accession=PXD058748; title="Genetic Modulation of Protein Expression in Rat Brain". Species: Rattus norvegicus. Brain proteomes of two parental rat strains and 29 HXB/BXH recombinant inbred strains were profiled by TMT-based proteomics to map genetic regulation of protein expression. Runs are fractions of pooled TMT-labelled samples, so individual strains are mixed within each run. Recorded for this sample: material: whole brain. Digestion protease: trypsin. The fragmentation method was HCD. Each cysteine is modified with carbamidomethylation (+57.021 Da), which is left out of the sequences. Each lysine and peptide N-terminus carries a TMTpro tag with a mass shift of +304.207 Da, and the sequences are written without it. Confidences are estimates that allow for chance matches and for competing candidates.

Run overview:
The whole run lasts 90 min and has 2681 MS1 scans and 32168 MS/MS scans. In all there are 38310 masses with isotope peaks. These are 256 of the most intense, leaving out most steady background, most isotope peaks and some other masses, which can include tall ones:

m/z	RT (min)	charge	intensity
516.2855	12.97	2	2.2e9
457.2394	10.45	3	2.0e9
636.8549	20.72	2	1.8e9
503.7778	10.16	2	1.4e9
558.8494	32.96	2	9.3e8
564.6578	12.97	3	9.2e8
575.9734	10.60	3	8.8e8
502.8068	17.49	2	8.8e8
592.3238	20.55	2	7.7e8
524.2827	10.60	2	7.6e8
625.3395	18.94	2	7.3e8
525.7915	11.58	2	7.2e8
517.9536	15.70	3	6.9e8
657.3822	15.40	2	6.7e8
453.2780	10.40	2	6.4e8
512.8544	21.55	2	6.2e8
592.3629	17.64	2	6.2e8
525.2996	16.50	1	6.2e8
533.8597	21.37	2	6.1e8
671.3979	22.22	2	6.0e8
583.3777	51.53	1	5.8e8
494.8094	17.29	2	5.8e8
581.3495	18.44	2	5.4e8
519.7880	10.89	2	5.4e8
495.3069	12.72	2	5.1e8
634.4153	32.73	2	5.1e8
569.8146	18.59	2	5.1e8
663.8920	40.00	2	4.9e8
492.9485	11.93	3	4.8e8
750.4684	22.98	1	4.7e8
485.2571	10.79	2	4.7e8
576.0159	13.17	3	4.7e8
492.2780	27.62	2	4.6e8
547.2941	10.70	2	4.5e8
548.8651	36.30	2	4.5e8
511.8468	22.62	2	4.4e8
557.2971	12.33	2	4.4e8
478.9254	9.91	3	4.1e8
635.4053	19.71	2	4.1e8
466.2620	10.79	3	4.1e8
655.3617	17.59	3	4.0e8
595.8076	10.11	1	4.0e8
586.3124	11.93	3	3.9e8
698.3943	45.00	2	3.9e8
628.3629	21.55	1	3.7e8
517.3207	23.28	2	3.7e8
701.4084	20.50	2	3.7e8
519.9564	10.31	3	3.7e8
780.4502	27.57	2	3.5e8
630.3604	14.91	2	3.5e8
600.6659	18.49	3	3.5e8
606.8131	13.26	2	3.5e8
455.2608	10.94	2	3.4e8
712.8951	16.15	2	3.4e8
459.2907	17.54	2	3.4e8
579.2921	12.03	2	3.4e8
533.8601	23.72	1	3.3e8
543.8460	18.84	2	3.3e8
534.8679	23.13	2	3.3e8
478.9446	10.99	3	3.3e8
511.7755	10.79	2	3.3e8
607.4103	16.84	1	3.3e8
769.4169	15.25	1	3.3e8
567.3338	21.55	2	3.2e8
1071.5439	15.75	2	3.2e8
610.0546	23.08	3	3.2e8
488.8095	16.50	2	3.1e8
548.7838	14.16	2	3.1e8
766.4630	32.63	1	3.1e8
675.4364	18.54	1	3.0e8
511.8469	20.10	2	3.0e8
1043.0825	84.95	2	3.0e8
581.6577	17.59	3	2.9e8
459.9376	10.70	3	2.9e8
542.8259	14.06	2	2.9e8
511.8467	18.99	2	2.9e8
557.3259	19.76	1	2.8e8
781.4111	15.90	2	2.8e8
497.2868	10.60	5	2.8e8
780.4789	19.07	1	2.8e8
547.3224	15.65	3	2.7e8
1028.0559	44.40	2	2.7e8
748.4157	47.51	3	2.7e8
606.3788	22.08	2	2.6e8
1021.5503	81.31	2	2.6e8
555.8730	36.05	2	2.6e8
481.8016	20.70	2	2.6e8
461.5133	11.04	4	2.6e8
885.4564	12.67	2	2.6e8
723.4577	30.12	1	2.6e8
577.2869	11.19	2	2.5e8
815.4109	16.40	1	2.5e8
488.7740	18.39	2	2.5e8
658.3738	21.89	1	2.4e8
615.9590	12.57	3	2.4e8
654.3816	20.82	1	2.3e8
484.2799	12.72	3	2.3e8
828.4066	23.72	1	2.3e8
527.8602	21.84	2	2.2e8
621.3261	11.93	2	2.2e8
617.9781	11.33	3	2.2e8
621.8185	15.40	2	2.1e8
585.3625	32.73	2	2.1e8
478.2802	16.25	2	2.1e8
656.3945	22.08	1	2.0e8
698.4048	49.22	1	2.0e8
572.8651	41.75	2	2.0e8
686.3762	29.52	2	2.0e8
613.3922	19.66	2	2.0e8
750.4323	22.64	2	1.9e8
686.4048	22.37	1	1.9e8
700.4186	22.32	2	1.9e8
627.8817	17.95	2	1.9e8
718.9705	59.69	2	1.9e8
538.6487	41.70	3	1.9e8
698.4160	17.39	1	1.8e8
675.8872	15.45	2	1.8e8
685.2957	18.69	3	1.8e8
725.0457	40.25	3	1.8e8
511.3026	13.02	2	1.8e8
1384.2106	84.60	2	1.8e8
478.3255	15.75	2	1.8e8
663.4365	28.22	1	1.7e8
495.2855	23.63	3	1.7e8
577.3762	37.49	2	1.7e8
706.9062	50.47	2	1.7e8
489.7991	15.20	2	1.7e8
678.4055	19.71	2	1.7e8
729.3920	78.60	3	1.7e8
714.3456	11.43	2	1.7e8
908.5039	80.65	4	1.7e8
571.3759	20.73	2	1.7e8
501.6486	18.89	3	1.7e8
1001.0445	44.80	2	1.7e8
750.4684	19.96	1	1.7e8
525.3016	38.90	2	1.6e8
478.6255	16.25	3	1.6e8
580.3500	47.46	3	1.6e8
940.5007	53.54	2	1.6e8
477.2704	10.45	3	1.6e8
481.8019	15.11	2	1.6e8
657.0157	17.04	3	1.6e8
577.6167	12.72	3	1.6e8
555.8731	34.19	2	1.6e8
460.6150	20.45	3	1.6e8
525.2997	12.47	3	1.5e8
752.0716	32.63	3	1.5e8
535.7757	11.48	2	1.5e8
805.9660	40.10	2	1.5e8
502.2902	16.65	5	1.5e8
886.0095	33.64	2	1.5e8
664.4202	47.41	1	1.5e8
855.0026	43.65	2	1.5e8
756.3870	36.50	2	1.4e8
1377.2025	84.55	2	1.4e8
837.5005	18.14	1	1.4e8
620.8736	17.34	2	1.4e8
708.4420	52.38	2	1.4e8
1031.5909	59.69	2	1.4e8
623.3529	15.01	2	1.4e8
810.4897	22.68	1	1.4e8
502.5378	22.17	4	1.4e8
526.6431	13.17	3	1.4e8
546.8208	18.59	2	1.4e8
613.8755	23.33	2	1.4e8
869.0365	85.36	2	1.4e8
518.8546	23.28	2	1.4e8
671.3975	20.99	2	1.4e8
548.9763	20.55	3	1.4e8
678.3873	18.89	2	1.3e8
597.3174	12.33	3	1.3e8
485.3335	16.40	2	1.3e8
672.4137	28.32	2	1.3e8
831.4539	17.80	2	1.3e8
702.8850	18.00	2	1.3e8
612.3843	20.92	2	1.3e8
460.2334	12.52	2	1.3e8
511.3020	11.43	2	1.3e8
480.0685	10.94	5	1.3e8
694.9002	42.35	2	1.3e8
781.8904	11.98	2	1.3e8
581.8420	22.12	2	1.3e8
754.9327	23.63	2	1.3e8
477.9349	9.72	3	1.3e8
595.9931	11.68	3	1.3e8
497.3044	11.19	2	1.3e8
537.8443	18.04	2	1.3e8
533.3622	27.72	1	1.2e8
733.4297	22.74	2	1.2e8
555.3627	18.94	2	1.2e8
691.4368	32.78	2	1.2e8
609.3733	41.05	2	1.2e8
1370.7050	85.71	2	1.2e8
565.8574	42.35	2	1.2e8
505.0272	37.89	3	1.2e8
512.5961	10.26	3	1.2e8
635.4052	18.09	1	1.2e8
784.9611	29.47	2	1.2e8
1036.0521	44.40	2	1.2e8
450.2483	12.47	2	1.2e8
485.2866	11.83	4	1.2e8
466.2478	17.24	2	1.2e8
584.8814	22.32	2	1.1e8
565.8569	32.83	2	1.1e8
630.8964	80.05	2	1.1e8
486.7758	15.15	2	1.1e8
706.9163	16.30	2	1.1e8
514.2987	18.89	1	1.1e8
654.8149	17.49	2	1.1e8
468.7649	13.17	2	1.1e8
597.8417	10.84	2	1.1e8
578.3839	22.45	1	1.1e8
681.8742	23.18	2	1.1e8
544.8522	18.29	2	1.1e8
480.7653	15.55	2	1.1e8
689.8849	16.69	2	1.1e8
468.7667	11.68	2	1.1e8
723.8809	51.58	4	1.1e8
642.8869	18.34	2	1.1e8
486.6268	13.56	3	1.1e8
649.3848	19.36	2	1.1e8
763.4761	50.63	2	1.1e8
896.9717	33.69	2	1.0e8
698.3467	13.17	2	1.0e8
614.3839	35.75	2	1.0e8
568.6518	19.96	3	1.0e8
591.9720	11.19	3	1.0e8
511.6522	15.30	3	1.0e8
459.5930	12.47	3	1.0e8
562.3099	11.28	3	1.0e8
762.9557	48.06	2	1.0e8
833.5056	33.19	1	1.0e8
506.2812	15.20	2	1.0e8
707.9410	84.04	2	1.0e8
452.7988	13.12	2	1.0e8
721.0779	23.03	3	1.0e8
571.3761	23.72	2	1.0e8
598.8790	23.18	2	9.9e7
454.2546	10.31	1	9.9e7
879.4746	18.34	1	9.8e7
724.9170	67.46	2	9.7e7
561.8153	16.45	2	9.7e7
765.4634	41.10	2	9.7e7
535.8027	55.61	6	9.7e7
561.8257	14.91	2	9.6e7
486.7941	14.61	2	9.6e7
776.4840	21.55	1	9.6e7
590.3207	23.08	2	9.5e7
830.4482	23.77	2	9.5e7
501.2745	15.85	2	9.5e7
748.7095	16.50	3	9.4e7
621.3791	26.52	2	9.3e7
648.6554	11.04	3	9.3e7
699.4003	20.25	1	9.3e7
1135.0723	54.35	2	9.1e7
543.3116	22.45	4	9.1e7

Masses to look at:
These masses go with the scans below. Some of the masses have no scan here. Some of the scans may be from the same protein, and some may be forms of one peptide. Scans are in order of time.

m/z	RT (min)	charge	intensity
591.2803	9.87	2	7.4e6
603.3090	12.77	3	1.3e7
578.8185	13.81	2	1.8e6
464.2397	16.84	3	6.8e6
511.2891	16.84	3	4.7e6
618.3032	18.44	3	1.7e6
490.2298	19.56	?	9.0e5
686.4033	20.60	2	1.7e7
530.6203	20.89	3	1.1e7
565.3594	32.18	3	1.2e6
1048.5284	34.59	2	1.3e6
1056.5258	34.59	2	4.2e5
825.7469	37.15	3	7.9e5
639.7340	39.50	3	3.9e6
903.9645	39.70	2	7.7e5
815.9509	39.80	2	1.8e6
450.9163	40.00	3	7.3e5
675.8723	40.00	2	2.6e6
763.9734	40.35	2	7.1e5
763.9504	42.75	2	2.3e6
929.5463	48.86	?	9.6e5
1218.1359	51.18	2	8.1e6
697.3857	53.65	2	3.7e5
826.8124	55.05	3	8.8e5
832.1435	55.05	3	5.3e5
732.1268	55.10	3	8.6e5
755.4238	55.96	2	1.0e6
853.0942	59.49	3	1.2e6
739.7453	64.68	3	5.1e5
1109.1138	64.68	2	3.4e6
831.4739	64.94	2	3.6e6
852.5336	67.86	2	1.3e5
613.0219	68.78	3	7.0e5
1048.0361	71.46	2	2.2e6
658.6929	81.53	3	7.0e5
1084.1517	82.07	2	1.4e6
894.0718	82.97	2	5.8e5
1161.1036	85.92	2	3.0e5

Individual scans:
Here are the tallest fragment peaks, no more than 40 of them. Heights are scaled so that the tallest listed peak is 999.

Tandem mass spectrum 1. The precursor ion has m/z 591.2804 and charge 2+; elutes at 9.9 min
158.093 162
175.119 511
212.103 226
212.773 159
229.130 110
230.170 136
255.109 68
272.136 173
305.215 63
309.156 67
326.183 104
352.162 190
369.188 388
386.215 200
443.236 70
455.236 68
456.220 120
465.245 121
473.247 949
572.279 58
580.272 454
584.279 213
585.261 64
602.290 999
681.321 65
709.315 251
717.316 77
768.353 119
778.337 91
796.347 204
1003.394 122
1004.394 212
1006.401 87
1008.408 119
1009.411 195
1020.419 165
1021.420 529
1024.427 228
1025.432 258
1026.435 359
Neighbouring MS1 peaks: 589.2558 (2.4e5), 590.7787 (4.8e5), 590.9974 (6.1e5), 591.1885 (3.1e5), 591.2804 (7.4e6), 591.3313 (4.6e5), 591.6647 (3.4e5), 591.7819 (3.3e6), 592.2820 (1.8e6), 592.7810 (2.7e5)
Proposed sequence: CDESPNR
How sure: very strong, 99%
From: DIRAS family GTPase 2 (Diras2, A0A8I5ZKR8)
Peak assignments: 175.119 [y1], 386.215 [y3], 473.247 [y4], 602.290 [y5], 717.316 [y6], 465.245 [b1], 580.272 [b2], 709.315 [b3], 796.347 [b4], 158.093 [y1-NH3], 272.136 [y2-NH3], 369.188 [y3-NH3], 455.236 [y4-H2O], 456.220 [y4-NH3], 584.279 [y5-H2O], 585.261 [y5-NH3], 778.337 [b4-H2O], 681.321 [a3], 768.353 [a4], 212.103 [PN internal], 305.215 [intact tag]

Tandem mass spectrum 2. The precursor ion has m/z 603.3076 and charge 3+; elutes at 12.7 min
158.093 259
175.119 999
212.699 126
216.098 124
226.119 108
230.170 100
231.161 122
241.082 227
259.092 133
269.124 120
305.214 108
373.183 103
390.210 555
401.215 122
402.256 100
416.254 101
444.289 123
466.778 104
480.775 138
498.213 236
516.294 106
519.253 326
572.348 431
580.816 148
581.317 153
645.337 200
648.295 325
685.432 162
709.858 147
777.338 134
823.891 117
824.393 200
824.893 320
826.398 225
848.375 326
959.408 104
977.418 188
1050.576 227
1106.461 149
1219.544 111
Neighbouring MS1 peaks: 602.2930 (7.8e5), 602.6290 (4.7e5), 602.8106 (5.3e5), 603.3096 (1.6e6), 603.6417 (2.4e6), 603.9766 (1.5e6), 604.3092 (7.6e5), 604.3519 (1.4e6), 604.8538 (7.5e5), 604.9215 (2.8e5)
Proposed sequence: RQLEEAEEESQR
How sure: very strong, 99%
From: Myosin heavy chain 11 (Myh11, A0A8I5ZNN9)
Peak assignments: 175.119 [y1], 390.210 [y3], 519.253 [y4], 648.295 [y5], 777.338 [y6], 848.375 [y7], 977.418 [y8], 1106.461 [y9], 1219.544 [y10], 231.161 [b1^2], 416.254 [b4^2], 480.775 [b5^2], 516.294 [b6^2], 580.816 [b7^2], 645.337 [b8^2], 709.858 [b9^2], 158.093 [y1-NH3], 373.183 [y3-NH3], 959.408 [y8-H2O], 572.348 [b2-NH3], 685.432 [b3-NH3], 216.098 [SQ internal], 241.082 [EE-H2O internal], 259.092 [EE internal], 305.214 [intact tag], 581.317 [b7^2 M+1]

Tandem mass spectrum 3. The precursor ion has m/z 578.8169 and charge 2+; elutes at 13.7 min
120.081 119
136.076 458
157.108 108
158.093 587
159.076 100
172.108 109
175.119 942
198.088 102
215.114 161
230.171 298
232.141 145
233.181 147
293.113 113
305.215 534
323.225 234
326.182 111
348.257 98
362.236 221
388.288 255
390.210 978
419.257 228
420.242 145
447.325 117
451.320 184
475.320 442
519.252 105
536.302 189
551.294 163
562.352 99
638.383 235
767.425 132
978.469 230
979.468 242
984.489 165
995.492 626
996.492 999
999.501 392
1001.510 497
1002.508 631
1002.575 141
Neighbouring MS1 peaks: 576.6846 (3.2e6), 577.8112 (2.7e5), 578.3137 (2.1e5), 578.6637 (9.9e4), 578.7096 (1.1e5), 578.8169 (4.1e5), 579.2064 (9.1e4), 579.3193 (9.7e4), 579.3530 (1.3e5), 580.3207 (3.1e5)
Proposed sequence: GLYEGTGR
How sure: very strong, 99%
From: DNA (cytosine-5)-methyltransferase 3A (Dnmt3a, Q1LZ53)
Peak assignments: 175.119 [y1], 232.141 [y2], 390.210 [y4], 519.252 [y5], 362.236 [b1], 475.320 [b2], 638.383 [b3], 767.425 [b4], 157.108 [y1-H2O], 158.093 [y1-NH3], 215.114 [y2-NH3], 447.325 [a2], 136.076 [immonium Y], 305.215 [intact tag]

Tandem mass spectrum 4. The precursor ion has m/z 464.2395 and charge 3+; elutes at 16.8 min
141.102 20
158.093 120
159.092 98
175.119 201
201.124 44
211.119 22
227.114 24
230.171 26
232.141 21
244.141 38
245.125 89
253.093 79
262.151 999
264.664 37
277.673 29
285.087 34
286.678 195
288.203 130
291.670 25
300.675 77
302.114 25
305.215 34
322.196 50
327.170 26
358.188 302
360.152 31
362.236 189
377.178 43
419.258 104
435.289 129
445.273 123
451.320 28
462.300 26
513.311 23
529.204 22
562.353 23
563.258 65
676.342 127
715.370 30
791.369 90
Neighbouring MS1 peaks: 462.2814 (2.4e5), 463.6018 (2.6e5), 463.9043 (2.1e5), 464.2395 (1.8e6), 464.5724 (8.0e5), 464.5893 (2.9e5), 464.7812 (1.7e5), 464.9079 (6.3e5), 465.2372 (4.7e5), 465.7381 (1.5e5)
Proposed sequence: GTHDLWDSR
How sure: very strong, 99%
From: 1,4-alpha-glucan branching enzyme (Gbe1, A0A0G2JTB2)
Peak assignments: 175.119 [y1], 262.151 [y2], 377.178 [y3], 563.258 [y4], 676.342 [y5], 791.369 [y6], 362.236 [b1], 300.675 [b3^2], 715.370 [b4], 358.188 [b4^2], 158.093 [y1-NH3], 244.141 [y2-H2O], 245.125 [y2-NH3], 360.152 [y3-NH3], 445.273 [b2-H2O], 291.670 [b3-H2O^2], 435.289 [a2], 253.093 [HD internal], 302.114 [WD internal], 159.092 [immonium W], 305.215 [intact tag]

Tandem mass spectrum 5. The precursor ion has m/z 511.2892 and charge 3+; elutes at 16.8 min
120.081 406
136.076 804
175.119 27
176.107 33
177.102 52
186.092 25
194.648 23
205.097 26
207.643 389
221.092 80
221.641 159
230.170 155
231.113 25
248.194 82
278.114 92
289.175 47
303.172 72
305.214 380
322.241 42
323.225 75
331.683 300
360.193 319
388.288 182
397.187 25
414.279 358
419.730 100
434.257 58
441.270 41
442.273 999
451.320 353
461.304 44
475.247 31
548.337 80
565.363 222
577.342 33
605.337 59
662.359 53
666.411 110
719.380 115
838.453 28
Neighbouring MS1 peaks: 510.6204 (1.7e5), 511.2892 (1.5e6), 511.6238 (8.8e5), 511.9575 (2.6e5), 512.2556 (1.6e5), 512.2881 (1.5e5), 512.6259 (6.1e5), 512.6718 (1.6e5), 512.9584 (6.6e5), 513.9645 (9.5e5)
Proposed sequence: HYGGFTNK
How sure: very strong, 99%
From: protein-tyrosine-phosphatase (Ptprd, A0ABK0LD14)
Peak assignments: 451.320 [y1], 565.363 [y2], 666.411 [y3], 442.273 [b1], 221.641 [b1^2], 605.337 [b2], 303.172 [b2^2], 662.359 [b3], 331.683 [b3^2], 719.380 [b4], 360.193 [b4^2], 548.337 [y2-NH3], 475.247 [b6-H2O^2], 414.279 [a1], 577.342 [a2], 177.102 [GF-CO internal], 205.097 [GF internal], 221.092 [YG internal], 278.114 [YGG internal], 120.081 [immonium F], 136.076 [immonium Y], 305.214 [intact tag]

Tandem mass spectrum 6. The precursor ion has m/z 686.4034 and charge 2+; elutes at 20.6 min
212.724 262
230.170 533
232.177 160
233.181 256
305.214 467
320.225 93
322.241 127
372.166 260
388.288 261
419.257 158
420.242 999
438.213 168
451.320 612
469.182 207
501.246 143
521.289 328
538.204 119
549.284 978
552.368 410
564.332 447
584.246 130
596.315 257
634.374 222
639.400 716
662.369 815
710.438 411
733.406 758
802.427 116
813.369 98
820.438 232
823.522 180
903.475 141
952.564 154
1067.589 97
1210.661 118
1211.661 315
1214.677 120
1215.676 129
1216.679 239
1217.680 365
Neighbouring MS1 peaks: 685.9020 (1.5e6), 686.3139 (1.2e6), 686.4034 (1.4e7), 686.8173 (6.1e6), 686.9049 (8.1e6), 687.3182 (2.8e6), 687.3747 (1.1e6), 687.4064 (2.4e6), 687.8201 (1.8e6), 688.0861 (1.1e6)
Proposed sequence: DELASTK
How sure: very strong, 99%
From: B-cell receptor-associated protein (Bcap31, A0A0G2JXK2)
Peak assignments: 451.320 [y1], 552.368 [y2], 639.400 [y3], 710.438 [y4], 823.522 [y5], 952.564 [y6], 420.242 [b1], 549.284 [b2], 662.369 [b3], 733.406 [b4], 820.438 [b5], 802.427 [b5-H2O], 903.475 [b6-H2O], 521.289 [a2], 634.374 [a3], 305.214 [intact tag]

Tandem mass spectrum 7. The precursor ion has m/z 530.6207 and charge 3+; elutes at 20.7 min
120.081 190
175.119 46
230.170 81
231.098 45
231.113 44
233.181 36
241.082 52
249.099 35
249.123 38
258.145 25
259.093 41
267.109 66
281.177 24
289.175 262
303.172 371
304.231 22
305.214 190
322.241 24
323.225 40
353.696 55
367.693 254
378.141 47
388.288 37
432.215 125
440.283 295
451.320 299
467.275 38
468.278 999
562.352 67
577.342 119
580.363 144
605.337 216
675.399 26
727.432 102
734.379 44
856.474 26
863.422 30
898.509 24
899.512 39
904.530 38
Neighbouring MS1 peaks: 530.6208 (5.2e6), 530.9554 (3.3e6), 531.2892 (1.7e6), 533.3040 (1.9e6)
Proposed sequence: YHEEFEK
How sure: very strong, 99%
From: LIM and SH3 domain protein 1 (Lasp1, Q99MZ8)
Peak assignments: 451.320 [y1], 580.363 [y2], 727.432 [y3], 856.474 [y4], 468.278 [b1], 605.337 [b2], 303.172 [b2^2], 734.379 [b3], 367.693 [b3^2], 863.422 [b4], 432.215 [b4^2], 562.352 [y2-H2O], 440.283 [a1], 577.342 [a2], 231.098 [EE-CO internal], 241.082 [EE-H2O internal], 249.099 [HE-H2O internal], 259.093 [EE internal], 267.109 [HE internal], 120.081 [immonium F], 305.214 [intact tag]

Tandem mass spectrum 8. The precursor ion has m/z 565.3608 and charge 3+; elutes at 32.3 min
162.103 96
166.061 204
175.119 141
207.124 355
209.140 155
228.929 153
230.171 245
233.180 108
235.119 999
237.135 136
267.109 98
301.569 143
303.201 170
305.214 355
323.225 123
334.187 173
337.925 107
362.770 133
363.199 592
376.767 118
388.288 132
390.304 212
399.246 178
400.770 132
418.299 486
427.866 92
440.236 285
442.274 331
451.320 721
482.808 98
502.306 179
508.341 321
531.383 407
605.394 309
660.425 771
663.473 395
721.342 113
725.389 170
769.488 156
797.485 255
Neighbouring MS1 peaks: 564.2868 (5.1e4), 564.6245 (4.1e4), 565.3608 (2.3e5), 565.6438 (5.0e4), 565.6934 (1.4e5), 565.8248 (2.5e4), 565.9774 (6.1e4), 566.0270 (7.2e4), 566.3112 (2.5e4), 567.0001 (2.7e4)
Proposed sequence: LIEHPHVLK
How sure: very strong, 99%
From: Serine/threonine-protein kinase BRSK2 (Brsk2, D3ZML2) (or a close relative)
Peak assignments: 451.320 [y1], 663.473 [y3], 400.770 [y4^2], 418.299 [b1], 531.383 [b2], 660.425 [b3], 797.485 [b4], 399.246 [b4^2], 390.304 [a1], 769.488 [a4], 334.187 [PHV internal], 305.214 [intact tag]

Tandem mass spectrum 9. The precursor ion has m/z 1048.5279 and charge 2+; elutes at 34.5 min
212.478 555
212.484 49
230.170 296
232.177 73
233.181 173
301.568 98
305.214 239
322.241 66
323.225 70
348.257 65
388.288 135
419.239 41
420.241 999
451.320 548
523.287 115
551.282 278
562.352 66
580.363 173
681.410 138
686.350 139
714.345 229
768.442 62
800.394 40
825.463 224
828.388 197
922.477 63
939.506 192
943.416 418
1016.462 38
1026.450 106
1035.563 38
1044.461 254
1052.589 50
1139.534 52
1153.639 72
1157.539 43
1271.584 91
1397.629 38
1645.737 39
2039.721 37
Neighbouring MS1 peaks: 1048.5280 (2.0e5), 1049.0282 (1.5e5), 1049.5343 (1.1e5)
Proposed sequence: DMYNDTLNGSTEK
How sure: very strong, 99%
From: KH domain-containing RNA-binding protein QKI (Qki, Q91XU1)
Peak assignments: 451.320 [y1], 580.363 [y2], 681.410 [y3], 768.442 [y4], 825.463 [y5], 939.506 [y6], 1052.589 [y7], 1153.639 [y8], 420.241 [b1], 551.282 [b2], 714.345 [b3], 828.388 [b4], 943.416 [b5], 1044.461 [b6], 1157.539 [b7], 1271.584 [b8], 1645.737 [b12], 562.352 [y2-H2O], 922.477 [y6-NH3], 1035.563 [y7-NH3], 1026.450 [b6-H2O], 1139.534 [b7-H2O], 1397.629 [b10-H2O], 523.287 [a2], 686.350 [a3], 800.394 [a4], 1016.462 [a6], 305.214 [intact tag]

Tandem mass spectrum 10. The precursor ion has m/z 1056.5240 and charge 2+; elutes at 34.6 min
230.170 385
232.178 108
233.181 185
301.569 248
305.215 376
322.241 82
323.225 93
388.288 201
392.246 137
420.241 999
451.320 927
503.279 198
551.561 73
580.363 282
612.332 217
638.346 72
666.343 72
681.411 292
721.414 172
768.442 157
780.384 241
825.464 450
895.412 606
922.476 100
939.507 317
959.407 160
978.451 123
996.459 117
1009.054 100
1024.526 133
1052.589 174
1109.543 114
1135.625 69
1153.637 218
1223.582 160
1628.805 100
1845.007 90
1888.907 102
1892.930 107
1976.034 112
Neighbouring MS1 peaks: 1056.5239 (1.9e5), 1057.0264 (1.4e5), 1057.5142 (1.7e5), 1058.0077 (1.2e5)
Relative to scan 9, the neutral mass is about 15.99 Da heavier. Recurring here: scan 9's y1, y2, y3, y4, y5, y6, y7 and y8. Moved by the same mass: that scan's b5 to 959.407.
Proposed sequence: DM[Oxidation]YNDTLNGSTEK
How sure: very strong, 99%
From: KH domain-containing RNA-binding protein QKI (Qki, Q91XU1)
Peak assignments: 451.320 [y1], 580.363 [y2], 681.411 [y3], 768.442 [y4], 825.464 [y5], 939.507 [y6], 1052.589 [y7], 1153.637 [y8], 420.241 [b1], 959.407 [b5], 922.476 [y6-NH3], 1135.625 [y8-H2O], 1628.805 [y12-CH4SO], 503.279 [b2-CH4SO], 666.343 [b3-CH4SO], 780.384 [b4-CH4SO], 895.412 [b5-CH4SO], 996.459 [b6-CH4SO], 1109.543 [b7-CH4SO], 1223.582 [b8-CH4SO], 392.246 [a1], 1024.526 [parent-CH4SO^2], 305.215 [intact tag]

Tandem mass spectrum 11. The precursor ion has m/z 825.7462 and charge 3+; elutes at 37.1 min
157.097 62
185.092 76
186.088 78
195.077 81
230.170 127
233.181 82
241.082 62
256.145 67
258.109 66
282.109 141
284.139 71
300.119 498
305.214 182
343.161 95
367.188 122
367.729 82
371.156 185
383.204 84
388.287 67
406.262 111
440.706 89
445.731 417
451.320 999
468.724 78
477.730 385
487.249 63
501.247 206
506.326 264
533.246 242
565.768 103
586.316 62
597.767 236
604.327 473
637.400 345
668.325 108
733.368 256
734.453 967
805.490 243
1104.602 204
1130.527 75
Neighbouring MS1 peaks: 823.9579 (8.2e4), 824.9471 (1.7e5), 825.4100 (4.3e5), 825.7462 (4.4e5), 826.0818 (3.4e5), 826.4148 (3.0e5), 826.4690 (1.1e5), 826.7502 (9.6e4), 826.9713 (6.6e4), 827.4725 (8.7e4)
Proposed sequence: TM[Oxidation]DEM[Oxidation]GQEIPSDAPWK
How sure: strong, 90%
From: Amine oxidase [flavin-containing] B (Maob, P19643)
Peak assignments: 451.320 [y1], 637.400 [y2], 734.453 [y3], 367.729 [y3^2], 805.490 [y4], 1104.602 [y7], 406.262 [b1], 668.325 [b3], 604.327 [b3-CH4SO], 733.368 [b4-CH4SO], 282.109 [PSD-H2O internal], 300.119 [PSD internal], 371.156 [PSDA internal], 305.214 [intact tag]

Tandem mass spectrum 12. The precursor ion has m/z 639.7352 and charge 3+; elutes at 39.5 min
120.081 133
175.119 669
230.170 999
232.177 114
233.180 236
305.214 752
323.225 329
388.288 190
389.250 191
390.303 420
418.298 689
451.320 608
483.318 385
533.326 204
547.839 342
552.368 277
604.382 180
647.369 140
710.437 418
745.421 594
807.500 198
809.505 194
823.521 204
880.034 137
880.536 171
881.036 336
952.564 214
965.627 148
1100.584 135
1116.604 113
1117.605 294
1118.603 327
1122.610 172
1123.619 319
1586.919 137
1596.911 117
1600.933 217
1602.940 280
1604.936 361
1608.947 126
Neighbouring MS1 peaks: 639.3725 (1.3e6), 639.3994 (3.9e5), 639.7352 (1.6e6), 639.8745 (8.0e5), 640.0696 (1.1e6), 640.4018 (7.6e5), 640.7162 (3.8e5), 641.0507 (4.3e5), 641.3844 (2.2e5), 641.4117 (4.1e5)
Against scan 6, the neutral mass is about 545.39 Da heavier. The peaks in common include that scan's y1, y2, y4, y5 and y6. Moved by the same mass: that scan's b1 to 965.627 (b3 here).
Proposed sequence: LKDELASTK
How sure: very strong, 99%
From: B-cell receptor-associated protein (Bcap31, A0A0G2JXK2)
Peak assignments: 451.320 [y1], 552.368 [y2], 710.437 [y4], 823.521 [y5], 952.564 [y6], 418.298 [b1], 965.627 [b3], 483.318 [b3^2], 547.839 [b4^2], 604.382 [b5^2], 390.303 [a1], 305.214 [intact tag]

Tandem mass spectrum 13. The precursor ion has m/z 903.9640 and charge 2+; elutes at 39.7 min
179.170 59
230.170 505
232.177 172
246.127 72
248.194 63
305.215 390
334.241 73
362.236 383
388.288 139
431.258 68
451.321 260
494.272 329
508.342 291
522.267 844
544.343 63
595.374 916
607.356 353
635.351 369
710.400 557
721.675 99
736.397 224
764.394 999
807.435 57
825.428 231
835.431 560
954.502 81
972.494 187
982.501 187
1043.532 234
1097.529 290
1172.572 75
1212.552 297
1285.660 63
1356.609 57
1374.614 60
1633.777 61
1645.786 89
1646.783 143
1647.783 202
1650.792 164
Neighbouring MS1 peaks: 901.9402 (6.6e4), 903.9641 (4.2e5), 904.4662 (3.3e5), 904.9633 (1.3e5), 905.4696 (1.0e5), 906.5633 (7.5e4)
Proposed sequence: GCIEAFDDSGK
How sure: very strong, 99%
From: RAS guanyl-releasing protein 2 (Rasgrp2, P0C643)
Peak assignments: 451.321 [y1], 508.342 [y2], 595.374 [y3], 710.400 [y4], 825.428 [y5], 972.494 [y6], 1043.532 [y7], 1172.572 [y8], 1285.660 [y9], 362.236 [b1], 522.267 [b2], 635.351 [b3], 764.394 [b4], 835.431 [b5], 982.501 [b6], 1097.529 [b7], 1212.552 [b8], 1356.609 [b10], 334.241 [a1], 494.272 [a2], 607.356 [a3], 736.397 [a4], 807.435 [a5], 954.502 [a6], 305.215 [intact tag]

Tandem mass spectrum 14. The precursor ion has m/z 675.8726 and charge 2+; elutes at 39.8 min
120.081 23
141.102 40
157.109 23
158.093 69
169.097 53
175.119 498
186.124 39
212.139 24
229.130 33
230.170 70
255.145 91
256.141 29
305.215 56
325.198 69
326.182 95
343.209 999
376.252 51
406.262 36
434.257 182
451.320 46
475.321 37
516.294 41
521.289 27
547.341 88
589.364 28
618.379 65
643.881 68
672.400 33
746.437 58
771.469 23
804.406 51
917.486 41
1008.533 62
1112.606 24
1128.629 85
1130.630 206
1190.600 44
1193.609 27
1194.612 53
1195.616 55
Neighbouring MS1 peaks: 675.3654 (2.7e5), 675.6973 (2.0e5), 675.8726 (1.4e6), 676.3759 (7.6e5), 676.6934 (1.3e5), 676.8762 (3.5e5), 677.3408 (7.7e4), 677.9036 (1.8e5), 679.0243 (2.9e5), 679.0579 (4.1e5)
Proposed sequence: ELAQFDPAR
How sure: very strong, 99%
From: Immunoglobulin-like domain containing receptor 2 (Ildr2, D3ZGJ1)
Peak assignments: 175.119 [y1], 343.209 [y3], 804.406 [y7], 917.486 [y8], 434.257 [b1], 547.341 [b2], 618.379 [b3], 746.437 [b4], 1008.533 [b6], 157.109 [y1-H2O], 158.093 [y1-NH3], 229.130 [y2-NH3], 325.198 [y3-H2O], 326.182 [y3-NH3], 406.262 [a1], 141.102 [PA-CO internal], 169.097 [PA internal], 120.081 [immonium F], 305.215 [intact tag]

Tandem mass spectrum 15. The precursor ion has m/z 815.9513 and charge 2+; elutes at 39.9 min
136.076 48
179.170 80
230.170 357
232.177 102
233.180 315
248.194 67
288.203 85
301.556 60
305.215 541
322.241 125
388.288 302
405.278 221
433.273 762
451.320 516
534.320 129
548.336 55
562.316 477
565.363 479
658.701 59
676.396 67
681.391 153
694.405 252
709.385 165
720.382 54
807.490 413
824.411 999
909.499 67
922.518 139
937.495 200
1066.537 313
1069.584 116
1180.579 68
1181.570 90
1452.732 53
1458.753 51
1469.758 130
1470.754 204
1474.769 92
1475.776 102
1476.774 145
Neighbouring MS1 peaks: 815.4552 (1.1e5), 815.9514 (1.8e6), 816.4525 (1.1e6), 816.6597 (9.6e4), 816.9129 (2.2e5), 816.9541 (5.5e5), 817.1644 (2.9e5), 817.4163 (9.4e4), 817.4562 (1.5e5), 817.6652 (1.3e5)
Proposed sequence: QEFDLENK
How sure: very strong, 99%
From: Phosphoglucomutase-like protein 5 (Pgm5, D3ZVR9)
Peak assignments: 451.320 [y1], 565.363 [y2], 694.405 [y3], 807.490 [y4], 922.518 [y5], 1069.584 [y6], 433.273 [b1], 562.316 [b2], 709.385 [b3], 824.411 [b4], 937.495 [b5], 1066.537 [b6], 1180.579 [b7], 548.336 [y2-NH3], 676.396 [y3-H2O], 405.278 [a1], 534.320 [a2], 681.391 [a3], 909.499 [a5], 305.215 [intact tag]

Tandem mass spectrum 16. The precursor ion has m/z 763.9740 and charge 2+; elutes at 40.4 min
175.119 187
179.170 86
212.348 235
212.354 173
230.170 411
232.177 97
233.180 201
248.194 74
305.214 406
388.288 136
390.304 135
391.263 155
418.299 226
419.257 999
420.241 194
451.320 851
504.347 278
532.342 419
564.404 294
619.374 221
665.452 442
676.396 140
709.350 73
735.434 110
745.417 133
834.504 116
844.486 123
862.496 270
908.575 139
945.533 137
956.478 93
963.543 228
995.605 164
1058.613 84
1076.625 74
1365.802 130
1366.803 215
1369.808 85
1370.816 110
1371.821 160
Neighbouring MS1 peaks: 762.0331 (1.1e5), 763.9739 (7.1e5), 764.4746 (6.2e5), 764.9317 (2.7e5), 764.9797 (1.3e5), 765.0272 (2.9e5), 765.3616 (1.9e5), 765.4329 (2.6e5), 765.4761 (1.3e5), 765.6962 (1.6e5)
Proposed sequence: NISGSVTLK
How sure: very strong, 99%
From: Protein associated with LIN7 2, MAGUK p55 family member (Pals2, B5DFE0)
Peak assignments: 451.320 [y1], 564.404 [y2], 665.452 [y3], 908.575 [y6], 995.605 [y7], 419.257 [b1], 532.342 [b2], 619.374 [b3], 676.396 [b4], 862.496 [b6], 963.543 [b7], 1076.625 [b8], 745.417 [b5-H2O], 844.486 [b6-H2O], 945.533 [b7-H2O], 1058.613 [b8-H2O], 391.263 [a1], 504.347 [a2], 834.504 [a6], 305.214 [intact tag]

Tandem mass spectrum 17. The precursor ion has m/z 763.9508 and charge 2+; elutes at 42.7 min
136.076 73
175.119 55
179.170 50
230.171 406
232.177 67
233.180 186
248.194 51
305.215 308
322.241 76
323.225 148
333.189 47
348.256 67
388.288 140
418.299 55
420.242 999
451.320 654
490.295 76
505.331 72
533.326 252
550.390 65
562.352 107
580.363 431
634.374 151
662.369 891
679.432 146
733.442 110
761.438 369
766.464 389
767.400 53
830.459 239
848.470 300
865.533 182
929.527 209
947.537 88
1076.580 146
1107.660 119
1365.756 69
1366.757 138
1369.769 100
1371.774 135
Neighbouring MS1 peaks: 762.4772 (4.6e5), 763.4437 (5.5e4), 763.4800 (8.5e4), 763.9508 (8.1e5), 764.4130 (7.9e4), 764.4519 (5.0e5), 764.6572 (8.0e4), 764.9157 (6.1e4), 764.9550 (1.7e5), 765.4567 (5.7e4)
Proposed sequence: DLEVSVEK
How sure: very strong, 99%
From: BAG family molecular chaperone regulator 1 (Bag1, B0K019)
Peak assignments: 451.320 [y1], 580.363 [y2], 679.432 [y3], 766.464 [y4], 865.533 [y5], 1107.660 [y7], 420.242 [b1], 533.326 [b2], 662.369 [b3], 761.438 [b4], 848.470 [b5], 947.537 [b6], 1076.580 [b7], 562.352 [y2-H2O], 830.459 [b5-H2O], 929.527 [b6-H2O], 505.331 [a2], 634.374 [a3], 733.442 [a4], 305.215 [intact tag]

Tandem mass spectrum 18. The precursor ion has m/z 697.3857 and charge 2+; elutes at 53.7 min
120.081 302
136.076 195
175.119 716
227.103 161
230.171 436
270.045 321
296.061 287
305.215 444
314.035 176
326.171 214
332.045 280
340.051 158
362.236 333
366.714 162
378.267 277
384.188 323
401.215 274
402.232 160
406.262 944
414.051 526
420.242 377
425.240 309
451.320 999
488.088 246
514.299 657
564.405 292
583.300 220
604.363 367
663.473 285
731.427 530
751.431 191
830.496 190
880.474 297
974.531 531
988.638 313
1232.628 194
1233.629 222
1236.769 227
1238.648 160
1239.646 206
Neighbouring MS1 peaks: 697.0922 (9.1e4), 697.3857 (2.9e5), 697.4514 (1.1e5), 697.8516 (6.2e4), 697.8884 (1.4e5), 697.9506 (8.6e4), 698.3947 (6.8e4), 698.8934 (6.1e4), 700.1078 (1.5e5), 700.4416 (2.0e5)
Proposed sequence: DLAFEIPER
How sure: very strong, 99%
From: KAT8 regulatory NSL complex subunit 3 (Kansl3, Q3KR73)
Peak assignments: 175.119 [y1], 401.215 [y3], 514.299 [y4], 974.531 [y8], 420.242 [b1], 604.363 [b3], 751.431 [b4], 880.474 [b5], 384.188 [y3-NH3], 120.081 [immonium F], 305.215 [intact tag]

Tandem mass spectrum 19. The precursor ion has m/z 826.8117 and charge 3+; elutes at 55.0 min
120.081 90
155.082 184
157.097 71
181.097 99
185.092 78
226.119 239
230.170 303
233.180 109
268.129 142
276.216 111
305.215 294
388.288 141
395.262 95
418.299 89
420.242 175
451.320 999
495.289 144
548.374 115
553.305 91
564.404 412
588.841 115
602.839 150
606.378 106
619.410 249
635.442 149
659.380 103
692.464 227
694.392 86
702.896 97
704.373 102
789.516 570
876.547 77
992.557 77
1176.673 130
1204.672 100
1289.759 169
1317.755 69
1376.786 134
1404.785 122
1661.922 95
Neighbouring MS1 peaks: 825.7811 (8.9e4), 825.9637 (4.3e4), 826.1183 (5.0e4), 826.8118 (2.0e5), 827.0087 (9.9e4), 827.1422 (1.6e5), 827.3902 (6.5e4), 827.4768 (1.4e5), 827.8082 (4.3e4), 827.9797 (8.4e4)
Proposed sequence: MERPSISVISPTSPGALK
How sure: very strong, 99%
From: Regulating synaptic membrane exocytosis protein 1 (Rims1, Q9JIR4)
Peak assignments: 451.320 [y1], 564.404 [y2], 635.442 [y3], 692.464 [y4], 789.516 [y5], 395.262 [y5^2], 876.547 [y6], 553.305 [b7^2], 1204.672 [b8], 602.839 [b8^2], 1317.755 [b9], 659.380 [b9^2], 1404.785 [b10], 702.896 [b10^2], 704.373 [b3-NH3], 1176.673 [a8], 1289.759 [a9], 1376.786 [a10], 155.082 [PG internal], 157.097 [PS-CO internal], 185.092 [PS internal], 226.119 [PGA internal], 305.215 [intact tag]

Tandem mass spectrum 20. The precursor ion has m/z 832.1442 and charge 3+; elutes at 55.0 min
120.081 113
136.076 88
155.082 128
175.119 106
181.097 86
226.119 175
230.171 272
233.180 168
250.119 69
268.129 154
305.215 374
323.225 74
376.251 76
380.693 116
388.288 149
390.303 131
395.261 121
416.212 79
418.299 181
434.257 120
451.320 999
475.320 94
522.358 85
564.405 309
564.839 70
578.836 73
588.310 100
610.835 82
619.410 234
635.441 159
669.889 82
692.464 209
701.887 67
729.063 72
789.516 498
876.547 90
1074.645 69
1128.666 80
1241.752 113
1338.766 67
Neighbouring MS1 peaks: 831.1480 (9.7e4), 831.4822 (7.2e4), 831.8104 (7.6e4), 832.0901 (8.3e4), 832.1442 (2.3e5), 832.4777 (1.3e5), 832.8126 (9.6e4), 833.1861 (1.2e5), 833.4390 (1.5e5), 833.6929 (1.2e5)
Compared with scan 19, this peptide measures about 16.00 Da heavier. Recurring here: that scan's y1, y2, y3, y4, y5, y5^2 and y6. Shifted by that mass, divided by the ion's charge: that scan's b8^2 to 610.835.
Proposed sequence: M[Oxidation]ERPSISVISPTSPGALK
How sure: strong, 90%
From: Regulating synaptic membrane exocytosis protein 1 (Rims1, Q9JIR4)
Peak assignments: 451.320 [y1], 564.405 [y2], 635.441 [y3], 692.464 [y4], 789.516 [y5], 395.261 [y5^2], 876.547 [y6], 1074.645 [y8], 610.835 [b8^2], 701.887 [b10-H2O^2], 155.082 [PG internal], 226.119 [PGA internal], 305.215 [intact tag]

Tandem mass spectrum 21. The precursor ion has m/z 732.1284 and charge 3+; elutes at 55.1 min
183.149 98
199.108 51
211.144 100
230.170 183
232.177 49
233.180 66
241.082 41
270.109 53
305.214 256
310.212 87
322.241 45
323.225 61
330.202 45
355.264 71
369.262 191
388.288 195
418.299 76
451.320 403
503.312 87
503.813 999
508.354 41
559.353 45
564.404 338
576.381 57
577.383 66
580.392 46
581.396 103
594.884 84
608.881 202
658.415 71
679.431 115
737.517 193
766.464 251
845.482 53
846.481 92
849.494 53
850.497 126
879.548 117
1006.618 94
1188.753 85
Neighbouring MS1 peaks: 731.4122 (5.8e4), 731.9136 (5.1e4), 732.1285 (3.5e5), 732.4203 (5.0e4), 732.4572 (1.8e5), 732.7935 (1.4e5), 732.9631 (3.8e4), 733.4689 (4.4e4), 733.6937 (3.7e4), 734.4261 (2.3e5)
Proposed sequence: KPGDPLVISDIK
How sure: very strong, 99%
From: Glutamate receptor-interacting protein 1 (Grip1, P97879)
Peak assignments: 451.320 [y1], 564.404 [y2], 679.431 [y3], 766.464 [y4], 879.548 [y5], 1188.753 [y8], 594.884 [y8^2], 737.517 [b1], 369.262 [b1^2], 1006.618 [b4], 503.813 [b4^2], 608.881 [b6^2], 658.415 [b7^2], 183.149 [PL-CO internal], 211.144 [PL internal], 270.109 [PGD internal], 310.212 [PLV internal], 305.214 [intact tag]

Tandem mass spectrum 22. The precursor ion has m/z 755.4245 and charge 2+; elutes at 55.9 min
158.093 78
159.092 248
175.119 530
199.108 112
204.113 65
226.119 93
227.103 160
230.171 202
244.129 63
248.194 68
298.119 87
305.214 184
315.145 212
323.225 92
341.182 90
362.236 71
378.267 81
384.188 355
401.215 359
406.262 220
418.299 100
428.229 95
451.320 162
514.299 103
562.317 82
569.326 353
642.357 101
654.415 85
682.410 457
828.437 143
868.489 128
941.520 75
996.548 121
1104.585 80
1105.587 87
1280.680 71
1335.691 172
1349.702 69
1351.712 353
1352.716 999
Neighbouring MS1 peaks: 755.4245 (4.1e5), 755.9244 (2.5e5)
Proposed sequence: TYIWQIPER
How sure: very strong, 99%
From: Ceruloplasmin (Cp, P13635)
Peak assignments: 175.119 [y1], 401.215 [y3], 514.299 [y4], 642.357 [y5], 828.437 [y6], 941.520 [y7], 1104.585 [y8], 406.262 [b1], 569.326 [b2], 682.410 [b3], 868.489 [b4], 996.548 [b5], 158.093 [y1-NH3], 384.188 [y3-NH3], 378.267 [a1], 654.415 [a3], 199.108 [PE-CO internal], 227.103 [PE internal], 315.145 [WQ internal], 428.229 [IWQ internal], 159.092 [immonium W], 305.214 [intact tag], 1105.587 [y8 M+1]

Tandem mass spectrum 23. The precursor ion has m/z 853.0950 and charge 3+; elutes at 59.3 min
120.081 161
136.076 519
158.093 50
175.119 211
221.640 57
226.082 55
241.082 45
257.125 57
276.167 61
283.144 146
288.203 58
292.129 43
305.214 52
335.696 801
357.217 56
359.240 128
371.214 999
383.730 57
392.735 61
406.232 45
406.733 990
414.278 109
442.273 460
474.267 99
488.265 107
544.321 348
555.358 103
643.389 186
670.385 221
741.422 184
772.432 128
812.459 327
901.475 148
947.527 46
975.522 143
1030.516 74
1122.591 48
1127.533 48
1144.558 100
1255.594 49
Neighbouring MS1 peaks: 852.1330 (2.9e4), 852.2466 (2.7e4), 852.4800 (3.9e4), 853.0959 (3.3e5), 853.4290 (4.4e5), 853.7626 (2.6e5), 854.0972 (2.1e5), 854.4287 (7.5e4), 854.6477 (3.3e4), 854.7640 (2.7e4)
Proposed sequence: HIDAAYFYQNEEEVGQALR
How sure: very strong, 99%
From: Aldo-keto reductase family 1 member C15 (Akr1c15, D3ZF77)
Peak assignments: 175.119 [y1], 288.203 [y2], 359.240 [y3], 544.321 [y5], 643.389 [y6], 772.432 [y7], 901.475 [y8], 1030.516 [y9], 1144.558 [y10], 442.273 [b1], 221.640 [b1^2], 555.358 [b2], 670.385 [b3], 335.696 [b3^2], 741.422 [b4], 371.214 [b4^2], 812.459 [b5], 406.733 [b5^2], 975.522 [b6], 488.265 [b6^2], 1122.591 [b7], 158.093 [y1-NH3], 1127.533 [y10-NH3], 1255.594 [y11-NH3], 414.278 [a1], 947.527 [a6], 257.125 [GQA internal], 292.129 [YQ internal], 120.081 [immonium F], 136.076 [immonium Y], 305.214 [intact tag]

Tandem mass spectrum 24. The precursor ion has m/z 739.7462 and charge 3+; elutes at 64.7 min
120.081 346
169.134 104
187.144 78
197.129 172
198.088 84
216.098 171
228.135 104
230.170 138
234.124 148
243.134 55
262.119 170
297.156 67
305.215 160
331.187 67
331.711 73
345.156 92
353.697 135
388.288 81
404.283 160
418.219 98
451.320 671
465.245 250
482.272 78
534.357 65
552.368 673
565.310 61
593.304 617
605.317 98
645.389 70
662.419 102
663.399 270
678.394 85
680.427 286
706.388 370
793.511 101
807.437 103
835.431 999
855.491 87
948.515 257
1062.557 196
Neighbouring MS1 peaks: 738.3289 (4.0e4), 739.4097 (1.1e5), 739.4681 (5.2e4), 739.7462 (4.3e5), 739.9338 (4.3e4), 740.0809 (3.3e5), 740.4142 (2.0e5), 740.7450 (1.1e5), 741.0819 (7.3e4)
Proposed sequence: CQLEINFNTLQTK
How sure: very strong, 99%
From: Alpha-actinin-1 (Actn1, Q9Z1P2) (or a close relative)
Peak assignments: 451.320 [y1], 552.368 [y2], 680.427 [y3], 793.511 [y4], 465.245 [b1], 593.304 [b2], 706.388 [b3], 835.431 [b4], 948.515 [b5], 1062.557 [b6], 534.357 [y2-H2O], 662.419 [y3-H2O], 663.399 [y3-NH3], 331.711 [y3-H2O^2], 565.310 [a2], 678.394 [a3], 807.437 [a4], 198.088 [NT-H2O internal], 216.098 [NT internal], 228.135 [IN internal], 234.124 [NF-CO internal], 243.134 [LE internal], 262.119 [NF internal], 120.081 [immonium F], 305.215 [intact tag]

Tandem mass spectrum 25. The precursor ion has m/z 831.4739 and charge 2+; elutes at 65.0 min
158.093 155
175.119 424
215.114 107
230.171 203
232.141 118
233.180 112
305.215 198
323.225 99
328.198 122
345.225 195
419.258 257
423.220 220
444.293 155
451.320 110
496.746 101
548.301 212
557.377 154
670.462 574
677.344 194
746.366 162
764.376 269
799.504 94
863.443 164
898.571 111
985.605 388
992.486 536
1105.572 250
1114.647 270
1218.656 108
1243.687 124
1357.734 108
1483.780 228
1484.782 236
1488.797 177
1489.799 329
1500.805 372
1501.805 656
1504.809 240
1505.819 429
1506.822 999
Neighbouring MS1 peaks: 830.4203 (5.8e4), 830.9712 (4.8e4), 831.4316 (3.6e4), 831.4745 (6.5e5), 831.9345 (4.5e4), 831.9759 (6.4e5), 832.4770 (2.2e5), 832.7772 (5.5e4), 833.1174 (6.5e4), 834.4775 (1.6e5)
Proposed sequence: NEESVELLVLGR
How sure: very strong, 99%
From: Immunoglobulin-like domain containing receptor 2 (Ildr2, D3ZGJ1)
Peak assignments: 175.119 [y1], 232.141 [y2], 345.225 [y3], 444.293 [y4], 557.377 [y5], 670.462 [y6], 799.504 [y7], 898.571 [y8], 985.605 [y9], 1114.647 [y10], 1243.687 [y11], 419.258 [b1], 548.301 [b2], 677.344 [b3], 764.376 [b4], 863.443 [b5], 992.486 [b6], 1105.572 [b7], 1218.656 [b8], 158.093 [y1-NH3], 215.114 [y2-NH3], 328.198 [y3-NH3], 746.366 [b4-H2O], 305.215 [intact tag]

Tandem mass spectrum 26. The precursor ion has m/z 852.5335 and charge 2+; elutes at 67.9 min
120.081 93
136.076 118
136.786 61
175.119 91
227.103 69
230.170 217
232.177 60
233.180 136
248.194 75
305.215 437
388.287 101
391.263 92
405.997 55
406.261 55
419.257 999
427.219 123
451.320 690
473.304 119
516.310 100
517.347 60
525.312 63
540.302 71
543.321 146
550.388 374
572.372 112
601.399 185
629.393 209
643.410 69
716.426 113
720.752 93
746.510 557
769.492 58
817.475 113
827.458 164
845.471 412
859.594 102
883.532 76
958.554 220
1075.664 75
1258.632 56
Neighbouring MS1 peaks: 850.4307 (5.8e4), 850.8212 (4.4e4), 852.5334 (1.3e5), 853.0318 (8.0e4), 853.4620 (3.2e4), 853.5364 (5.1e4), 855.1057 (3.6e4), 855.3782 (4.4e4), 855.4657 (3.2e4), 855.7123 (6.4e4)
Proposed sequence: NPLSELPVVK
How sure: very strong, 99%
From: Low-density lipoprotein receptor-related protein 8 (Lrp8, A6JYS8)
Peak assignments: 451.320 [y1], 550.388 [y2], 746.510 [y4], 859.594 [y5], 1075.664 [y7], 643.410 [y9^2], 419.257 [b1], 516.310 [b2], 629.393 [b3], 716.426 [b4], 845.471 [b5], 958.554 [b6], 827.458 [b5-H2O], 391.263 [a1], 601.399 [a3], 817.475 [a5], 427.219 [PLSE internal], 540.302 [PLSEL internal], 305.215 [intact tag]

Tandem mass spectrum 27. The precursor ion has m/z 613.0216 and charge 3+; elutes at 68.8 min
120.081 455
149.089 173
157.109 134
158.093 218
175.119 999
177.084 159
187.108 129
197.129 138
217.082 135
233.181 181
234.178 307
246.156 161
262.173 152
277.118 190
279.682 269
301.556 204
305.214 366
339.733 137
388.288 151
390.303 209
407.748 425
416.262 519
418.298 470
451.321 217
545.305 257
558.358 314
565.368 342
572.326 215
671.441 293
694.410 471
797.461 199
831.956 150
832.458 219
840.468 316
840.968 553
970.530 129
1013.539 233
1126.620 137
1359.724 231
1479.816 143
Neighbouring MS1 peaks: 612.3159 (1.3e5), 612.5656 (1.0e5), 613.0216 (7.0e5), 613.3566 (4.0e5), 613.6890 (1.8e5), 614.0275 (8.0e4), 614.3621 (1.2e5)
Proposed sequence: LFELSELREGLAR
How sure: very strong, 99%
From: Homer protein homolog 3 (Homer3, Q9Z2X5)
Peak assignments: 175.119 [y1], 246.156 [y2], 416.262 [y4], 545.305 [y5], 407.748 [y7^2], 572.326 [y10^2], 418.298 [b1], 565.368 [b2], 694.410 [b3], 157.109 [y1-H2O], 158.093 [y1-NH3], 797.461 [y7-NH3], 1013.539 [y9-NH3], 1126.620 [y10-NH3], 390.303 [a1], 217.082 [SE internal], 277.118 [FE internal], 120.081 [immonium F], 305.214 [intact tag]

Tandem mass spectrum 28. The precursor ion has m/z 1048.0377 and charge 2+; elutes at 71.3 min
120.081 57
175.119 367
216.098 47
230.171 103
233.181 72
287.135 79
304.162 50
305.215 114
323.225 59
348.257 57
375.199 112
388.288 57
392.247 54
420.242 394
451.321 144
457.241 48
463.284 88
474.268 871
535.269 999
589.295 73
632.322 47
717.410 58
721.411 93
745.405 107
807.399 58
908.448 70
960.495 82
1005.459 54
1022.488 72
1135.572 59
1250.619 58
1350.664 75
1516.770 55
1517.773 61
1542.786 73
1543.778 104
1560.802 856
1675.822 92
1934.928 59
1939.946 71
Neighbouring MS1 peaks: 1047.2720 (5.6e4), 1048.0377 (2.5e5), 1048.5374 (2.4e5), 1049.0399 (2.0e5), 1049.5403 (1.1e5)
Proposed sequence: DDPLTNLNTAFDVAER
How sure: very strong, 99%
From: Alpha-actinin-1 (Actn1, Q9Z1P2)
Peak assignments: 175.119 [y1], 304.162 [y2], 375.199 [y3], 474.268 [y4], 589.295 [y5], 807.399 [y7], 908.448 [y8], 1022.488 [y9], 1135.572 [y10], 1350.664 [y12], 1560.802 [y14], 1675.822 [y15], 420.242 [b1], 535.269 [b2], 632.322 [b3], 745.405 [b4], 960.495 [b6], 287.135 [y2-NH3], 457.241 [y4-NH3], 1005.459 [y9-NH3], 1542.786 [y14-H2O], 1543.778 [y14-NH3], 392.247 [a1], 717.410 [a4], 216.098 [TN internal], 120.081 [immonium F], 305.215 [intact tag]

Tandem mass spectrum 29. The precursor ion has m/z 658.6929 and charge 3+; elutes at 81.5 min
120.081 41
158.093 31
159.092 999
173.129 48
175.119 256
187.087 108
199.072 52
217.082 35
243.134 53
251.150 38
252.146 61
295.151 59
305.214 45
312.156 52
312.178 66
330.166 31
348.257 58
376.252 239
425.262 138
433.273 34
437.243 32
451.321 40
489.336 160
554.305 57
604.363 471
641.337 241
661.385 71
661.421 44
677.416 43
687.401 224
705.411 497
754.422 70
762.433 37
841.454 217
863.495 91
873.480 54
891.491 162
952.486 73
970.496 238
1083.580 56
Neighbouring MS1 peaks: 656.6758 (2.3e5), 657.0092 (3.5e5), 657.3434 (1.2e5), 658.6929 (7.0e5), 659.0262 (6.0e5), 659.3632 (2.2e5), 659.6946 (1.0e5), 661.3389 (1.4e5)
Proposed sequence: AIDTWIESISELHR
How sure: very strong, 99%
From: Intraflagellar transport protein 46 homolog (Ift46, Q6AXQ9)
Peak assignments: 175.119 [y1], 312.178 [y2], 425.262 [y3], 554.305 [y4], 641.337 [y5], 754.422 [y6], 841.454 [y7], 970.496 [y8], 1083.580 [y9], 376.252 [b1], 489.336 [b2], 604.363 [b3], 705.411 [b4], 891.491 [b5], 158.093 [y1-NH3], 295.151 [y2-NH3], 952.486 [y8-H2O], 687.401 [b4-H2O], 873.480 [b5-H2O], 348.257 [a1], 677.416 [a4], 863.495 [a5], 199.072 [DT-H2O internal], 217.082 [DT internal], 243.134 [IE internal], 251.150 [LH internal], 312.156 [IDT-H2O internal], 330.166 [IDT internal], 159.092 [immonium W], 305.214 [intact tag]

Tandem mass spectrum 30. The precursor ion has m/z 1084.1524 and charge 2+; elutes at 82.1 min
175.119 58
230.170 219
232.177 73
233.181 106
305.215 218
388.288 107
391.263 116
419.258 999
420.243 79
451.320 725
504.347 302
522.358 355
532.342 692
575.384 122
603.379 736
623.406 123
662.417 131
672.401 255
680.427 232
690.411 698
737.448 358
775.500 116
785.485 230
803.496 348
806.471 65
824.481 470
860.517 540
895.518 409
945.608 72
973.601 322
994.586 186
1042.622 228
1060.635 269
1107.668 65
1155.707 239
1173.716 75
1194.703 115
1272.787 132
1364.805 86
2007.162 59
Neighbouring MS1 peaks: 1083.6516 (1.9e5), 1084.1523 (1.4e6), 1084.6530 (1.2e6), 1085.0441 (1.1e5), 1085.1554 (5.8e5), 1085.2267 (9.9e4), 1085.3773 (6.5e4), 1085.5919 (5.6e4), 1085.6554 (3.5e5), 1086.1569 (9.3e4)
Proposed sequence: NLASLGLSLVASGGTAK
How sure: very strong, 99%
From: Bifunctional purine biosynthesis protein ATIC (Atic, O35567)
Peak assignments: 451.320 [y1], 522.358 [y2], 623.406 [y3], 680.427 [y4], 737.448 [y5], 824.481 [y6], 895.518 [y7], 994.586 [y8], 1107.668 [y9], 1194.703 [y10], 1364.805 [y12], 419.258 [b1], 532.342 [b2], 603.379 [b3], 690.411 [b4], 803.496 [b5], 860.517 [b6], 973.601 [b7], 1060.635 [b8], 1173.716 [b9], 1272.787 [b10], 662.417 [y4-H2O], 806.471 [y6-H2O], 672.401 [b4-H2O], 785.485 [b5-H2O], 1042.622 [b8-H2O], 1155.707 [b9-H2O], 391.263 [a1], 504.347 [a2], 575.384 [a3], 775.500 [a5], 945.608 [a7], 305.215 [intact tag]

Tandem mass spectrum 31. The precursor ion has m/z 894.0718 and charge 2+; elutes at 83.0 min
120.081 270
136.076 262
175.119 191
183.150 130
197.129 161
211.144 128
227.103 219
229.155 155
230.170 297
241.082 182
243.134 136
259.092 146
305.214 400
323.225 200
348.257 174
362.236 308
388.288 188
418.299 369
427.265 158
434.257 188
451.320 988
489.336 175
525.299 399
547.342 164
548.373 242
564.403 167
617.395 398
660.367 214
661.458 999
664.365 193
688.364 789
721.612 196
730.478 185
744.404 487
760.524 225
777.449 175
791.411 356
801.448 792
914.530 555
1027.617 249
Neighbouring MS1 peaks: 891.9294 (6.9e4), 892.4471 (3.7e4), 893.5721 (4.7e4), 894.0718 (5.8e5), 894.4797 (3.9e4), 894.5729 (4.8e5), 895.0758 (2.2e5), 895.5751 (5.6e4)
Proposed sequence: GYYIIIVPLK
How sure: very strong, 99%
From: protein-tyrosine-phosphatase (Ptprd, A0ABK0LD14)
Peak assignments: 451.320 [y1], 564.403 [y2], 661.458 [y3], 760.524 [y4], 362.236 [b1], 525.299 [b2], 688.364 [b3], 801.448 [b4], 914.530 [b5], 1027.617 [b6], 660.367 [a3], 183.150 [PL-CO internal], 197.129 [VP internal], 211.144 [PL internal], 136.076 [immonium Y], 305.214 [intact tag]

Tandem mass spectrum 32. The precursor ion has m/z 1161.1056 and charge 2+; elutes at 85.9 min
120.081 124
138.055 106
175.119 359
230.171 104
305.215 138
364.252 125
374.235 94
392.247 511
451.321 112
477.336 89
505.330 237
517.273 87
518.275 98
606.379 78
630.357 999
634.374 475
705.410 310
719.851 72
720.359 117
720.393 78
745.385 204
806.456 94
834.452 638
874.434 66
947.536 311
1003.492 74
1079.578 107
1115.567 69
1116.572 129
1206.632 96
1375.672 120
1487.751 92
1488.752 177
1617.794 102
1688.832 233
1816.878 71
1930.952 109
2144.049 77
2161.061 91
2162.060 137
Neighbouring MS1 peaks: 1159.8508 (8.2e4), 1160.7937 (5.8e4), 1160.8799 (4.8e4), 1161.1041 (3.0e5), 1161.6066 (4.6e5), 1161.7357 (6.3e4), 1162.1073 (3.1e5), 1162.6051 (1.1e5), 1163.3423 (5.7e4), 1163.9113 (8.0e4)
Proposed sequence: SLEAELMQLQEDLAAAER
How sure: very strong, 99%
From: Myosin heavy chain 11 (Myh11, A0A8I5ZNN9)
Peak assignments: 175.119 [y1], 517.273 [y5], 630.357 [y6], 745.385 [y7], 874.434 [y8], 1115.567 [y10], 1487.751 [y13], 1816.878 [y16], 392.247 [b1], 505.330 [b2], 634.374 [b3], 705.410 [b4], 834.452 [b5], 947.536 [b6], 1206.632 [b8], 364.252 [a1], 477.336 [a2], 606.379 [a3], 806.456 [a5], 305.215 [intact tag]

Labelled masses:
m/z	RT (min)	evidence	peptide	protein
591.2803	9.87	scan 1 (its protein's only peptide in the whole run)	CDESPNR	Diras2 (rests on one peptide)
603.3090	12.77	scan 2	RQLEEAEEESQR	Myh11
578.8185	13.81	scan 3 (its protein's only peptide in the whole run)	GLYEGTGR	Dnmt3a (rests on one peptide)
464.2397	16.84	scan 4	GTHDLWDSR	Gbe1
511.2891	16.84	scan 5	HYGGFTNK	Ptprd
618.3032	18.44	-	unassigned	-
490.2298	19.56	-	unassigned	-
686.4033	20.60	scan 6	DELASTK	Bcap31
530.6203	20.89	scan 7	YHEEFEK	Lasp1
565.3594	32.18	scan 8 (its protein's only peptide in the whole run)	LIEHPHVLK	Brsk2 (or a close relative) (rests on one peptide)
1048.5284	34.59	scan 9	DMYNDTLNGSTEK	Qki
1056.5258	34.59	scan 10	DM[Oxidation]YNDTLNGSTEK	Qki
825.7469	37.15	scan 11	TM[Oxidation]DEM[Oxidation]GQEIPSDAPWK	Maob
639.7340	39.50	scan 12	LKDELASTK	Bcap31
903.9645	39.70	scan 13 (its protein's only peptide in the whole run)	GCIEAFDDSGK	Rasgrp2 (rests on one peptide)
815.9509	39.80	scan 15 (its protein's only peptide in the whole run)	QEFDLENK	Pgm5 (rests on one peptide)
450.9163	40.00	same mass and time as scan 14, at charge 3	ELAQFDPAR	Ildr2
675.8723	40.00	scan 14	ELAQFDPAR	Ildr2
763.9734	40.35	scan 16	NISGSVTLK	Pals2
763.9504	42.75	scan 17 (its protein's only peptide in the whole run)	DLEVSVEK	Bag1 (rests on one peptide)
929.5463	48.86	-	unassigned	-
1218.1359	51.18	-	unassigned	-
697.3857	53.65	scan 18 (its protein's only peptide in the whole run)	DLAFEIPER	Kansl3 (rests on one peptide)
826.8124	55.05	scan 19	MERPSISVISPTSPGALK	Rims1
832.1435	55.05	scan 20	M[Oxidation]ERPSISVISPTSPGALK	Rims1
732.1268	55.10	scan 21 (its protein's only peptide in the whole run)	KPGDPLVISDIK	Grip1 (rests on one peptide)
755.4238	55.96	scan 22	TYIWQIPER	Cp
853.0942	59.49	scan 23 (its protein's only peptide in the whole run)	HIDAAYFYQNEEEVGQALR	Akr1c15 (rests on one peptide)
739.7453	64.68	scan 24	CQLEINFNTLQTK	Actn1 (or a close relative)
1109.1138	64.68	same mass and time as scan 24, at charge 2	CQLEINFNTLQTK	Actn1 (or a close relative)
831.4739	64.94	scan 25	NEESVELLVLGR	Ildr2
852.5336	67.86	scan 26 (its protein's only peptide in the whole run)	NPLSELPVVK	Lrp8 (rests on one peptide)
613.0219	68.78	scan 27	LFELSELREGLAR	Homer3
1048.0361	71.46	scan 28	DDPLTNLNTAFDVAER	Actn1
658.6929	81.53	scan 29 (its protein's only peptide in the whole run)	AIDTWIESISELHR	Ift46 (rests on one peptide)
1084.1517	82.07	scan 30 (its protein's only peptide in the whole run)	NLASLGLSLVASGGTAK	Atic (rests on one peptide)
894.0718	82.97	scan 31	GYYIIIVPLK	Ptprd
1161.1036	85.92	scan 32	SLEAELMQLQEDLAAAER	Myh11

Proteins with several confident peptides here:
- Scans 2 and 32: 2 peptides of Myosin heavy chain 11 (Myh11, A0A8I5ZNN9). These scans cover residues 1691-1708 and 1891-1902 of its 1980 residues.
- Scans 5 and 31: 2 peptides of protein-tyrosine-phosphatase (Ptprd, A0ABK0LD14). These scans cover residues 1142-1151 and 1213-1220 of its 1929 residues.
- Scans 6 and 12: 2 peptides of B-cell receptor-associated protein (Bcap31, A0A0G2JXK2). These scans cover residues 224-232 of its 279 residues.
- Scans 14 and 25: 2 peptides of Immunoglobulin-like domain containing receptor 2 (Ildr2, D3ZGJ1). These scans cover residues 172-183 and 333-341 of its 661 residues.
- Scans 24 and 28: 2 peptides of Alpha-actinin-1 (Actn1, Q9Z1P2). These scans cover residues 199-214 and 332-344 of its 892 residues. 1 of the peptides could also come from a close relative.